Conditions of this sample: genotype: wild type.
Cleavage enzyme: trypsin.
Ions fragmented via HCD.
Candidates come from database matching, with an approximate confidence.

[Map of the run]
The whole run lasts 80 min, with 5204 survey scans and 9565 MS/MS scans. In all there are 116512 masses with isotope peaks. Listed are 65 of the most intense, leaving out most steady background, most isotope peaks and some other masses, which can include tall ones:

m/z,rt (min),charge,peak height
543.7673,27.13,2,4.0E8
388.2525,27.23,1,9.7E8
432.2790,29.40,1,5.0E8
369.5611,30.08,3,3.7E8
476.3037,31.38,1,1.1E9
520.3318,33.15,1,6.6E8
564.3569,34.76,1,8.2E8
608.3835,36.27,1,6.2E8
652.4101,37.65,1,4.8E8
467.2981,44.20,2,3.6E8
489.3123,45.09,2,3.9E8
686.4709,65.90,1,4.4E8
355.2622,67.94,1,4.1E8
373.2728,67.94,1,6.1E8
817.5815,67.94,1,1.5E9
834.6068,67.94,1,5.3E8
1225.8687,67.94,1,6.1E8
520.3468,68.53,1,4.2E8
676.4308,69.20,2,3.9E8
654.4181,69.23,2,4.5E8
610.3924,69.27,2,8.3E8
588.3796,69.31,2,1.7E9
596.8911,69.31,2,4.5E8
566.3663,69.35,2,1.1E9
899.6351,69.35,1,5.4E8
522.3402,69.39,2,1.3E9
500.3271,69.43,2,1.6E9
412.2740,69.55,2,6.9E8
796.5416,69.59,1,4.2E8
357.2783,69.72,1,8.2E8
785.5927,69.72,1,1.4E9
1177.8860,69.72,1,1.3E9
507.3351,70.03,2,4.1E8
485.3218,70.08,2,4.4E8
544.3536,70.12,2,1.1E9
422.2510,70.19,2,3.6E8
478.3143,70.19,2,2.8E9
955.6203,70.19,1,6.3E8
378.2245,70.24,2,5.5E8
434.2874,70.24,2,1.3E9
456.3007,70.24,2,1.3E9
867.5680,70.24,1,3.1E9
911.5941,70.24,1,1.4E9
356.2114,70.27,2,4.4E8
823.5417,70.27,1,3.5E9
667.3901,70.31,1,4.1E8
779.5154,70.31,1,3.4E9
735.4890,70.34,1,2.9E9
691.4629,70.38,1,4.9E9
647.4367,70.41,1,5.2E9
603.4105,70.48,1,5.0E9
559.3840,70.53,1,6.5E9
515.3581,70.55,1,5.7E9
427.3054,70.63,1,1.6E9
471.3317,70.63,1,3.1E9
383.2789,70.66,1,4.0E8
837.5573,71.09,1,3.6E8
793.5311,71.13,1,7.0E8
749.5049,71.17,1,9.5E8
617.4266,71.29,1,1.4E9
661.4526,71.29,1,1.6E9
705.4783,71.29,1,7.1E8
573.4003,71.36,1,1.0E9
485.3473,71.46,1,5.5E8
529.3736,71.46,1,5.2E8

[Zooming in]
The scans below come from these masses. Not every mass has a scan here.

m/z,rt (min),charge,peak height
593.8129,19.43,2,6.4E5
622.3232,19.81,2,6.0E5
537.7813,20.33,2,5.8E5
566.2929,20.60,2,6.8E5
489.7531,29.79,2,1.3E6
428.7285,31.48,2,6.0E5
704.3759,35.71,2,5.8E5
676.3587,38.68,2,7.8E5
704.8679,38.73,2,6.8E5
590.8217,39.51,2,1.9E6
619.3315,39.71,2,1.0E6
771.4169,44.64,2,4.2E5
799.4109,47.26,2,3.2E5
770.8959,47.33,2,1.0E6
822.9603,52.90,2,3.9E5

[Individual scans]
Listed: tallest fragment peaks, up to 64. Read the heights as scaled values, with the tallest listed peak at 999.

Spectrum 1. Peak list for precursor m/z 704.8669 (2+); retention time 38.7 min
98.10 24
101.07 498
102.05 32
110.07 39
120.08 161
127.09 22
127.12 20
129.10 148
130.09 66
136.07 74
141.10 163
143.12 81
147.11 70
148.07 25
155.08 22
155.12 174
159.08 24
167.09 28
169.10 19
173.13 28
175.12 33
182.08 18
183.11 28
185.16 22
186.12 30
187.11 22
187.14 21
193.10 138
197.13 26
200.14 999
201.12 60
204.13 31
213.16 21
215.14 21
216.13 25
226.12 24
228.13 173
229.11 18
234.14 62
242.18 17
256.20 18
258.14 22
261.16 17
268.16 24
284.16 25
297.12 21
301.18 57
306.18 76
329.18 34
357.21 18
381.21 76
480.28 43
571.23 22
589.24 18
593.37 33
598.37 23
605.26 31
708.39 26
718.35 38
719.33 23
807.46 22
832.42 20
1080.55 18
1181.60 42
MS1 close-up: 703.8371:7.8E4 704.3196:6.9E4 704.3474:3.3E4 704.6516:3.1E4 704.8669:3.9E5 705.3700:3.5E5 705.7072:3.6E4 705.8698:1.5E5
Identified fragments: 147.11 y1 +K, 234.14 y2 +S, 381.21 y3 +F, 480.28 y4 +V, 593.37 y5 +I, 708.39 y6 +D, 807.46 y7 +V, 1080.55 y10 +GTD, 1181.60 y11 +T, 228.13 b2 +(cam)-AV, 329.18 b3 +T, 129.10 y1-H2O, 130.09 y1-NH3, 216.13 y2-H2O, 101.07 a1, 200.14 a2, 301.18 a3, 159.08 internal TG, 173.13 internal VT-CO, 183.11 internal VT-H2O, 185.16 internal IV-CO, 201.12 internal VT, 213.16 internal IV, 258.14 internal VTG, 120.08 Imm-F
Candidates:
1. (cam)-AVTGTDVDIVFSK | fair, 75%

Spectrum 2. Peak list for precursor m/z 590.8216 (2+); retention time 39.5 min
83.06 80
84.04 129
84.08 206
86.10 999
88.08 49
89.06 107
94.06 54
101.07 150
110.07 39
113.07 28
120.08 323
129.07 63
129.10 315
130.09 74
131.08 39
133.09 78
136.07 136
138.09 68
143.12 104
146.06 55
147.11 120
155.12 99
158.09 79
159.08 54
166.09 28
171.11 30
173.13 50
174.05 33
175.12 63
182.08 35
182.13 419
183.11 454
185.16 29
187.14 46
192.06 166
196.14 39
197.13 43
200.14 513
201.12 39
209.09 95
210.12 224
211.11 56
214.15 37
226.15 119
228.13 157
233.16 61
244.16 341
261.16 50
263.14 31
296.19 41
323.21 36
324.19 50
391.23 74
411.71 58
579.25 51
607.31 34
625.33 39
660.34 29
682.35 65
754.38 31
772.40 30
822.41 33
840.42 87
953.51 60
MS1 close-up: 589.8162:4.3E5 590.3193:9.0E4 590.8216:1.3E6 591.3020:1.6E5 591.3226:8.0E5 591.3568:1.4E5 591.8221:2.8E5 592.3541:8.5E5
Identified fragments: 147.11 y1 +K, 244.16 y2 +P, 391.23 y3 +F, 625.33 y5 +SF, 682.35 y6 +G, 840.42 y8 +GT, 953.51 y9 +I, 228.13 b2 +QV, 129.10 y1-H2O, 130.09 y1-NH3, 226.15 y2-H2O, 607.31 y5-H2O, 822.41 y8-H2O, 411.71 y8-H2O(2+), 210.12 b2-H2O, 211.11 b2-NH3, 323.21 b3-H2O, 324.19 b3-NH3, 772.40 b8-H2O, 101.07 a1, 200.14 a2, 131.08 internal GT-CO, 143.12 internal IG-CO, 159.08 internal GT, 171.11 internal IG, 84.04 Imm-Q-NH3, 84.08 Imm-K-NH3, 86.10 Imm-L/I, 120.08 Imm-F
Candidates:
1. QVIGTGSFFPK | firm, 99%

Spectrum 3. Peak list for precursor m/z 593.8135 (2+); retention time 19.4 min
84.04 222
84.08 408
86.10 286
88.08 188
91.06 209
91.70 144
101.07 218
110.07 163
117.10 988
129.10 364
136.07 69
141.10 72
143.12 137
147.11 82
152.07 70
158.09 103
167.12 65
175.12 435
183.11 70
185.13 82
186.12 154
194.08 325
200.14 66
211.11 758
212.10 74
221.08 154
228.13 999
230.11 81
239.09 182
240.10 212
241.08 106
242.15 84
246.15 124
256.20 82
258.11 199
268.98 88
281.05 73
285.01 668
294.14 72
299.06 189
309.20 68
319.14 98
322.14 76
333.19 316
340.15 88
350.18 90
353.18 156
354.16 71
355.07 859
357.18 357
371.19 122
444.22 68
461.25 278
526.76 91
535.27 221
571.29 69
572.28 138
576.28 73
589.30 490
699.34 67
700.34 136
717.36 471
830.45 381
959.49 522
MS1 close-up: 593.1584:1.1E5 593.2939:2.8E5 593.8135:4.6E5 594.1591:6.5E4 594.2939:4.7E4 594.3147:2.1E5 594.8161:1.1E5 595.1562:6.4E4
Identified fragments: 175.12 y1 +R, 246.15 y2 +A, 333.19 y3 +S, 461.25 y4 +Q, 589.30 y5 +Q, 717.36 y6 +Q, 830.45 y7 +L, 959.49 y8 +E, 228.13 b2 +VQ, 357.18 b3 +E, 158.09 y1-NH3, 444.22 y4-NH3, 571.29 y5-H2O, 572.28 y5-NH3, 700.34 y6-NH3, 350.18 y6-H2O(2+), 535.27 y9-H2O(2+), 211.11 b2-NH3, 340.15 b3-NH3, 200.14 a2, 230.11 internal QE-CO, 240.10 internal QE-H2O, 242.15 internal LQ, 258.11 internal QE, 353.18 internal QEL-H2O, 371.19 internal QEL, 84.04 Imm-E-H2O, 86.10 Imm-L/I, 101.07 Imm-Q
Candidates:
1. VQELQQQSAR | firm, 99%

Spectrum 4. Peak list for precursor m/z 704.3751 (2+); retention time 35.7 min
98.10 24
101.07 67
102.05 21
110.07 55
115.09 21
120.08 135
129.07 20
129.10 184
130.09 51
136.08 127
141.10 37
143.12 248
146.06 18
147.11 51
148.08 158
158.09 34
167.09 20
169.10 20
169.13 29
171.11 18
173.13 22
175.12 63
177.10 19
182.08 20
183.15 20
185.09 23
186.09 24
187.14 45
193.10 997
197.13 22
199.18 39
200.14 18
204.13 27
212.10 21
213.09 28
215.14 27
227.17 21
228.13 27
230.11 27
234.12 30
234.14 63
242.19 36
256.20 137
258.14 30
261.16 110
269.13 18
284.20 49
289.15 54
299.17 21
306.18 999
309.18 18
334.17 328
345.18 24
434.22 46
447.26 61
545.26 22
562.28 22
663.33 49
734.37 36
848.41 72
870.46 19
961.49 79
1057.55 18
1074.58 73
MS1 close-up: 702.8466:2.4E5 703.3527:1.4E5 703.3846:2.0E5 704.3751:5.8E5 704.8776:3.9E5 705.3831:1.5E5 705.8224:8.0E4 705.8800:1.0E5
Identified fragments: 147.11 y1 +K, 234.14 y2 +S, 434.22 y4 +AE, 562.28 y5 +Q, 663.33 y6 +T, 734.37 y7 +A, 848.41 y8 +N, 961.49 y9 +L, 1074.58 y10 +I, 334.17 b2 +(cam)-YL, 447.26 b3 +I, 129.10 y1-H2O, 130.09 y1-NH3, 345.18 y3-H2O, 545.26 y5-NH3, 1057.55 y10-NH3, 193.10 a1, 306.18 a2, 158.09 internal NA-CO, 186.09 internal NA, 199.18 internal LI-CO, 200.14 internal LN-CO, 212.10 internal TQ-H2O, 227.17 internal LI, 228.13 internal LN, 230.11 internal TQ, 299.17 internal LNA, 101.07 Imm-Q, 102.05 Imm-E, 136.08 Imm-Y
Candidates:
1. (cam)-YLILNATQAESK | fair, 70%

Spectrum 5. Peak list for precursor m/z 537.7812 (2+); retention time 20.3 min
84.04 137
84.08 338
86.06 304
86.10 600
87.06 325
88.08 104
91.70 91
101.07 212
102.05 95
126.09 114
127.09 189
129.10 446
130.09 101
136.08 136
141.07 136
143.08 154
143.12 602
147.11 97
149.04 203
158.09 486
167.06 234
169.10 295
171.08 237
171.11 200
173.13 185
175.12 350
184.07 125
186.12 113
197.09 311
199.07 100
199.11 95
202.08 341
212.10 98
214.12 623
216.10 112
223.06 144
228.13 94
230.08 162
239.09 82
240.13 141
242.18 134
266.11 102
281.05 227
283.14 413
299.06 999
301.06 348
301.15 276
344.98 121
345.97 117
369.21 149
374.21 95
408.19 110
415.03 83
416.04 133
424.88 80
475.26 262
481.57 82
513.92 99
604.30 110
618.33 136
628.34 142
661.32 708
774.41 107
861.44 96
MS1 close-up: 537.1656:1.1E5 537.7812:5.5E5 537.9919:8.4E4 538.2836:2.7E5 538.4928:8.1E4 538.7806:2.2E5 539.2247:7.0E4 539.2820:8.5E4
Identified fragments: 175.12 y1 +R, 374.21 y3 +AQ, 475.26 y4 +T, 604.30 y5 +E, 661.32 y6 +G, 774.41 y7 +L, 861.44 y8 +S, 214.12 b2 +VN, 301.15 b3 +S, 158.09 y1-NH3, 197.09 b2-NH3, 283.14 b3-H2O, 186.12 a2, 84.04 Imm-E-H2O, 86.10 Imm-L/I, 87.06 Imm-N, 101.07 Imm-Q, 102.05 Imm-E
Candidates:
1. VNSLGETAQR | firm, 99%

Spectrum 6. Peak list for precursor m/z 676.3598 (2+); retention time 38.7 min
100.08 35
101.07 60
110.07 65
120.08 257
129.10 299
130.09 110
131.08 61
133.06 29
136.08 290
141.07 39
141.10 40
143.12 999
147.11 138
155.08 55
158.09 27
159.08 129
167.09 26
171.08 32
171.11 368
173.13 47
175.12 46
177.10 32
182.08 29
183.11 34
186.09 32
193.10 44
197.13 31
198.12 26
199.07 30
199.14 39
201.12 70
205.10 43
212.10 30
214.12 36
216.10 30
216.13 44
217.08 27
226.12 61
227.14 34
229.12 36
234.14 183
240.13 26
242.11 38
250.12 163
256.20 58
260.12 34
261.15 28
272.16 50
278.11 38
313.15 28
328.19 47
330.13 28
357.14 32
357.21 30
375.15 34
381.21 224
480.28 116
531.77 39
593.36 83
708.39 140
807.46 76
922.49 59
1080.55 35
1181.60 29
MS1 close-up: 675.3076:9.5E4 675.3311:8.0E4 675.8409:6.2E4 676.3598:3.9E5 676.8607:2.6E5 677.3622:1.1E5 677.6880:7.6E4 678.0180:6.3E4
Identified fragments: 147.11 y1 +K, 234.14 y2 +S, 381.21 y3 +F, 480.28 y4 +V, 593.36 y5 +I, 708.39 y6 +D, 807.46 y7 +V, 922.49 y8 +D, 1080.55 y10 +GT, 1181.60 y11 +T, 171.11 b2 +AV, 272.16 b3 +T, 129.10 y1-H2O, 130.09 y1-NH3, 216.13 y2-H2O, 531.77 y10-H2O(2+), 143.12 a2, 131.08 internal TG-CO, 141.07 internal TG-H2O, 159.08 internal TG, 173.13 internal VT-CO, 183.11 internal VT-H2O, 199.07 internal TD-H2O, 201.12 internal VT, 217.08 internal TD, 229.12 internal DI, 242.11 internal TGT-H2O, 260.12 internal TGT, 328.19 internal VDI, 330.13 internal DVD, 375.15 internal TGTD, 120.08 Imm-F
Candidates:
1. AVTGTDVDIVFSK | firm, 99%

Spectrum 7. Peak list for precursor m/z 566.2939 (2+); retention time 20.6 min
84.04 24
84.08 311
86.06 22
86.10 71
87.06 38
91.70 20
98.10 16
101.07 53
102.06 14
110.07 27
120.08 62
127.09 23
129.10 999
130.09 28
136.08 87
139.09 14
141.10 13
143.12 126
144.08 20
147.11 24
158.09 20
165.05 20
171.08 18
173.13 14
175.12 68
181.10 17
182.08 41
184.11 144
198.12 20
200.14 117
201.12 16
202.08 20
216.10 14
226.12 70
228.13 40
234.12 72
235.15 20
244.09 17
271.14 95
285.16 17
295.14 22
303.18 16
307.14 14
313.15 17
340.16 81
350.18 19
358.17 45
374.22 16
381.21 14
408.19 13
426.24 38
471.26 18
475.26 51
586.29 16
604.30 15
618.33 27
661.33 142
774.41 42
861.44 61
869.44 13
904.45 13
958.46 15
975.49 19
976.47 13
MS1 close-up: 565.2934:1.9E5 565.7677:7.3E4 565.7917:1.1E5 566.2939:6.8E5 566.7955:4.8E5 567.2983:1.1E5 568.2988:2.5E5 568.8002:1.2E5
Compared with scan 5, this peptide measures about 57.03 Da heavier. Shared peaks include scan 5's y1, y3, y4, y5, y6, y7 and y8. Shifted by that mass: scan 5's b2 to 271.14, b3 to 358.17.
Identified fragments: 175.12 y1 +R, 303.18 y2 +Q, 374.22 y3 +A, 475.26 y4 +T, 604.30 y5 +E, 661.33 y6 +G, 774.41 y7 +L, 861.44 y8 +S, 975.49 y9 +N, 271.14 b2 +(cam)-VN, 358.17 b3 +S, 471.26 b4 +L, 158.09 y1-NH3, 586.29 y5-H2O, 958.46 y9-NH3, 340.16 b3-H2O, 129.10 a1, 173.13 internal SL-CO, 201.12 internal SL, 202.08 internal NS, 84.04 Imm-E-H2O, 86.10 Imm-L/I, 87.06 Imm-N, 101.07 Imm-Q, 102.06 Imm-E
Candidates:
1. (cam)-VNSLGETAQR | good, 90%

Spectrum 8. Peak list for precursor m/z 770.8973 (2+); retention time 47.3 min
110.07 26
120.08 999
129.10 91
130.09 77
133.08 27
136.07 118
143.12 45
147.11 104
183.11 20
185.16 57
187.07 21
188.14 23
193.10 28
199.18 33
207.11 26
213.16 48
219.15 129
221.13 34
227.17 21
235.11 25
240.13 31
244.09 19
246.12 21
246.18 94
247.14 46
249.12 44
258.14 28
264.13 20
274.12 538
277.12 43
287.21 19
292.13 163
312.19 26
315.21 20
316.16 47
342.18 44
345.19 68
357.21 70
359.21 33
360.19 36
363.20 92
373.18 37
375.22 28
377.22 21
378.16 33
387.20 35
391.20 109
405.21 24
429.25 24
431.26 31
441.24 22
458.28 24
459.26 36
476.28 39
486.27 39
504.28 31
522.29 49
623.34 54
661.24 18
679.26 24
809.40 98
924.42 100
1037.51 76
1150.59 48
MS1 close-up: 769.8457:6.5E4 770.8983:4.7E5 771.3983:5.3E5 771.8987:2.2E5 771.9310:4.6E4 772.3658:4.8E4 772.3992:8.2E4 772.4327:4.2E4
Identified fragments: 147.11 y1 +K, 246.18 y2 +V, 375.22 y3 +E, 522.29 y4 +F, 623.34 y5 +T, 809.40 y7 +GE, 924.42 y8 +D, 1037.51 y9 +L, 1150.59 y10 +L, 292.13 b3 +GSF, 391.20 b4 +V, 504.28 b5 +L, 129.10 y1-H2O, 130.09 y1-NH3, 357.21 y3-H2O, 274.12 b3-H2O, 373.18 b4-H2O, 486.27 b5-H2O, 264.13 a3, 363.20 a4, 476.28 a5, 185.16 internal VL-CO, 187.07 internal GE, 199.18 internal LL-CO, 207.11 internal SF-CO, 213.16 internal VL, 219.15 internal FV-CO, 221.13 internal TF-CO, 227.17 internal LL, 235.11 internal SF, 247.14 internal FV, 249.12 internal TF, 277.12 internal FE, 378.16 internal ETF, 120.08 Imm-F
Candidates:
1. GSFVLLDGETFEVK | firm, 99%

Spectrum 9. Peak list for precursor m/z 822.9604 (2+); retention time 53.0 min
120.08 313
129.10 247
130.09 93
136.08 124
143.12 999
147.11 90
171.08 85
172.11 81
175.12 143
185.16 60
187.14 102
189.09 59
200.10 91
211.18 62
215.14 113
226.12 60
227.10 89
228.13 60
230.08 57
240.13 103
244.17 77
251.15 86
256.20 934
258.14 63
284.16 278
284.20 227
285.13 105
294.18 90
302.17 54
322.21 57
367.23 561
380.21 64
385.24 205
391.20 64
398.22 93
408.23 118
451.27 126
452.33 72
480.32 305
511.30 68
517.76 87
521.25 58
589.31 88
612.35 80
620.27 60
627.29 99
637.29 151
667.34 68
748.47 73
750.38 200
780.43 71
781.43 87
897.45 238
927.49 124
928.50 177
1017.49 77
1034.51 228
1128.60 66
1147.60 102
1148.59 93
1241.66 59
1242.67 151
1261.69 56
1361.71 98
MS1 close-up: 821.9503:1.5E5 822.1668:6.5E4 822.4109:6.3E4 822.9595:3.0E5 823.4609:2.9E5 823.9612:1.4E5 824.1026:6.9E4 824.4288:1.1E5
Identified fragments: 147.11 y1 +K, 294.18 y2 +F, 408.23 y3 +N, 637.29 y5 +ND, 750.38 y6 +I, 897.45 y7 +F, 1034.51 y8 +H, 517.76 y8(2+), 1147.60 y9 +I, 1361.71 y11 +TI, 284.20 b2 +(cam)-LL, 385.24 b3 +T, 748.47 b6 +IIH, 129.10 y1-H2O, 130.09 y1-NH3, 391.20 y3-NH3, 620.27 y5-NH3, 1242.67 y10-H2O, 367.23 b3-H2O, 480.32 b4-H2O, 143.12 a1, 256.20 a2, 187.14 internal LT-CO, 215.14 internal LT, 228.13 internal IN, 230.08 internal ND, 251.15 internal IH, 285.13 internal HF, 398.22 internal IHF, 511.30 internal IIHF, 120.08 Imm-F
Candidates:
1. (cam)-LLTIIHFINDNFK | fair, 70%

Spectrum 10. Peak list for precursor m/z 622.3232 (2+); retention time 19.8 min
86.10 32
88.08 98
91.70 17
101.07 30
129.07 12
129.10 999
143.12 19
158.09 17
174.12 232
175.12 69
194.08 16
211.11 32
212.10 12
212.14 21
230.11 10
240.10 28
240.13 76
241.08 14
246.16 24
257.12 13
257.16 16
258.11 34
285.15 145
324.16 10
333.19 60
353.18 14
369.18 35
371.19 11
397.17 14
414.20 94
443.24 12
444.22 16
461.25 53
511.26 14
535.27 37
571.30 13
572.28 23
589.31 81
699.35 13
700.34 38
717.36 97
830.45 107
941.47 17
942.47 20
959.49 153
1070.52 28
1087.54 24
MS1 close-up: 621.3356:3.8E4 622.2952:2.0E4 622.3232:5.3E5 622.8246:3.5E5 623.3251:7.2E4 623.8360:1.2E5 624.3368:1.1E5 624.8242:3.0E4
Relative to scan 3, the neutral mass is about 57.02 Da heavier. Recurring here: scan 3's y1, y2, y3, y4, y5, y6, y7 and y8. Moved by the same mass: that scan's b2 to 285.15, b3 to 414.20.
Identified fragments: 175.12 y1 +R, 246.16 y2 +A, 333.19 y3 +S, 461.25 y4 +Q, 589.31 y5 +Q, 717.36 y6 +Q, 830.45 y7 +L, 959.49 y8 +E, 1087.54 y9 +Q, 285.15 b2 +(cam)-VQ, 414.20 b3 +E, 158.09 y1-NH3, 443.24 y4-H2O, 444.22 y4-NH3, 571.30 y5-H2O, 572.28 y5-NH3, 699.35 y6-H2O, 700.34 y6-NH3, 941.47 y8-H2O, 1070.52 y9-NH3, 535.27 y9-H2O(2+), 397.17 b3-NH3, 129.10 a1, 257.16 a2, 230.11 internal QE-CO, 240.10 internal QE-H2O, 257.12 internal QQ, 258.11 internal QE, 353.18 internal QEL-H2O, 371.19 internal QEL, 86.10 Imm-L/I, 101.07 Imm-Q, 942.47 y8-H2O 13C
Candidates:
1. (cam)-VQELQQQSAR | good, 85%

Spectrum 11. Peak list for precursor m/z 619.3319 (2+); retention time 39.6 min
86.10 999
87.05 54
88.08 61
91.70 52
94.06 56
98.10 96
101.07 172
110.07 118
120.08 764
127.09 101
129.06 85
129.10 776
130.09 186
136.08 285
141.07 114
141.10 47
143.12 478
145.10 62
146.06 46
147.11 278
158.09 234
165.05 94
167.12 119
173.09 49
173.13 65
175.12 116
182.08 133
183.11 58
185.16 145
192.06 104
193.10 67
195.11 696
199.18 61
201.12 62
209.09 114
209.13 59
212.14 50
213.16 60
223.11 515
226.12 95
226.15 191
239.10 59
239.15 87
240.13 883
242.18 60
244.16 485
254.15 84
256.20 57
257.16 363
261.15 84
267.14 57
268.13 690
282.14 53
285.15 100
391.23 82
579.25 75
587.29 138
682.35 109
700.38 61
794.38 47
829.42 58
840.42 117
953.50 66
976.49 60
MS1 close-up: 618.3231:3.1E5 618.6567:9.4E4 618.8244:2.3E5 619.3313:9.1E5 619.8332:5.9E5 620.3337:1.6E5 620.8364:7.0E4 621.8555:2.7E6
Identified fragments: 147.11 y1 +K, 244.16 y2 +P, 391.23 y3 +F, 682.35 y6 +GSF, 840.42 y8 +GT, 953.50 y9 +I, 285.15 b2 +(cam)-QV, 129.10 y1-H2O, 130.09 y1-NH3, 226.15 y2-H2O, 267.14 b2-H2O, 268.13 b2-NH3, 829.42 b8-H2O, 976.49 b9-H2O, 158.09 a1, 257.16 a2, 86.10 Imm-L/I, 101.07 Imm-Q, 120.08 Imm-F
Candidates:
1. (cam)-QVIGTGSFFPK | speculative, 30%

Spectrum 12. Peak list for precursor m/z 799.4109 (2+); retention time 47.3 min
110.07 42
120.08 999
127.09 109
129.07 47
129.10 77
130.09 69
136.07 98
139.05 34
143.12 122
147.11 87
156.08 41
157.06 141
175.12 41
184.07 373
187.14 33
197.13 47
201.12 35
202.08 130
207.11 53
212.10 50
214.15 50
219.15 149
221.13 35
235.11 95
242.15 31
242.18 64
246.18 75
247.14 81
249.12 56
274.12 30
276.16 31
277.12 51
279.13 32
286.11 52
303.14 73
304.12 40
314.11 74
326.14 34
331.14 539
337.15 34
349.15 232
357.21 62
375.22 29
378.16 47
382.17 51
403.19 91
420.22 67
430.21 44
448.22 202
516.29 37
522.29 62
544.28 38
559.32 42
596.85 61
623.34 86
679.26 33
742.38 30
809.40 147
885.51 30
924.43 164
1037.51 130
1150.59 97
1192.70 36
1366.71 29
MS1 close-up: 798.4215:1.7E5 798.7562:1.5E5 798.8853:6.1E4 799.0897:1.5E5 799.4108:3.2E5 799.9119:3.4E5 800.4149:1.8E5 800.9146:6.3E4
Compared with scan 8, the neutral mass is about 57.03 Da heavier. Shared peaks include scan 8's y1, y2, y4, y5, y7, y8, y9 and y10. Moved by the same mass: that scan's b3 to 349.15, b4 to 448.22.
Identified fragments: 147.11 y1 +K, 246.18 y2 +V, 522.29 y4 +FE, 623.34 y5 +T, 809.40 y7 +GE, 924.43 y8 +D, 1037.51 y9 +L, 1150.59 y10 +L, 742.38 y13(2+) +SFV, 202.08 b2 +(cam)-GS, 349.15 b3 +F, 448.22 b4 +V, 129.10 y1-H2O, 130.09 y1-NH3, 357.21 y3-H2O, 184.07 b2-H2O, 331.14 b3-H2O, 430.21 b4-H2O, 420.22 a4, 207.11 internal SF-CO, 219.15 internal FV-CO, 221.13 internal TF-CO, 235.11 internal SF, 247.14 internal FV, 249.12 internal TF, 277.12 internal FE, 378.16 internal ETF, 120.08 Imm-F
Candidates:
1. (cam)-GSFVLLDGETFEVK | good, 85%

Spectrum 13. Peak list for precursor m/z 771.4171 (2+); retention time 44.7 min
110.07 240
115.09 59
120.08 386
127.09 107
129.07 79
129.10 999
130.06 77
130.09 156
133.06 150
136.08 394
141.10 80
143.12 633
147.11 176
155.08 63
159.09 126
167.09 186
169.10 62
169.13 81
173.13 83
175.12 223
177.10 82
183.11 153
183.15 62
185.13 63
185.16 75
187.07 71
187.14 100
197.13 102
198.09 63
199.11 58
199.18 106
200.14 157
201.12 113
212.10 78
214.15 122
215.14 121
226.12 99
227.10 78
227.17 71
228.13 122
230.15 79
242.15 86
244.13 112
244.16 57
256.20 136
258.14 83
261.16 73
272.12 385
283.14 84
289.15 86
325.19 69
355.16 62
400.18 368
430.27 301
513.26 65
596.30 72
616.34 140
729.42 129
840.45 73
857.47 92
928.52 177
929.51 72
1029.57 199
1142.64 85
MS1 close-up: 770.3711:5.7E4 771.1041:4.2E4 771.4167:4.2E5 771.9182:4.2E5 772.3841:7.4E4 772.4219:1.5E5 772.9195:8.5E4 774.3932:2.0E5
Identified fragments: 175.12 y1 +R, 430.27 y4 +LAA, 616.34 y6 +AD, 729.42 y7 +L, 857.47 y8 +Q, 928.52 y9 +A, 1029.57 y10 +T, 1142.64 y11 +L, 272.12 b2 +(cam)-VD, 400.18 b3 +Q, 513.26 b4 +L, 840.45 y8-NH3, 596.30 b5-H2O, 129.10 a1, 244.13 a2
Candidates:
1. (cam)-VDQLTAQLADLAAR | fair, 70%

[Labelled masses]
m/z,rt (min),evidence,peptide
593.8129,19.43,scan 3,VQELQQQSAR
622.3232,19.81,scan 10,(cam)-VQELQQQSAR
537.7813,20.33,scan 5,VNSLGETAQR
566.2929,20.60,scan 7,(cam)-VNSLGETAQR
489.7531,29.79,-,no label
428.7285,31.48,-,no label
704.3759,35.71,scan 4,(cam)-YLILNATQAESK (uncertain)
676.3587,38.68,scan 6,AVTGTDVDIVFSK
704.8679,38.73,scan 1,(cam)-AVTGTDVDIVFSK (uncertain)
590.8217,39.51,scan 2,QVIGTGSFFPK
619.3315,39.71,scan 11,(cam)-QVIGTGSFFPK (only a guess)
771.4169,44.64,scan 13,(cam)-VDQLTAQLADLAAR (uncertain)
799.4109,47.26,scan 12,(cam)-GSFVLLDGETFEVK
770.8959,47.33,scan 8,GSFVLLDGETFEVK
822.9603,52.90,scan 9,(cam)-LLTIIHFINDNFK (uncertain)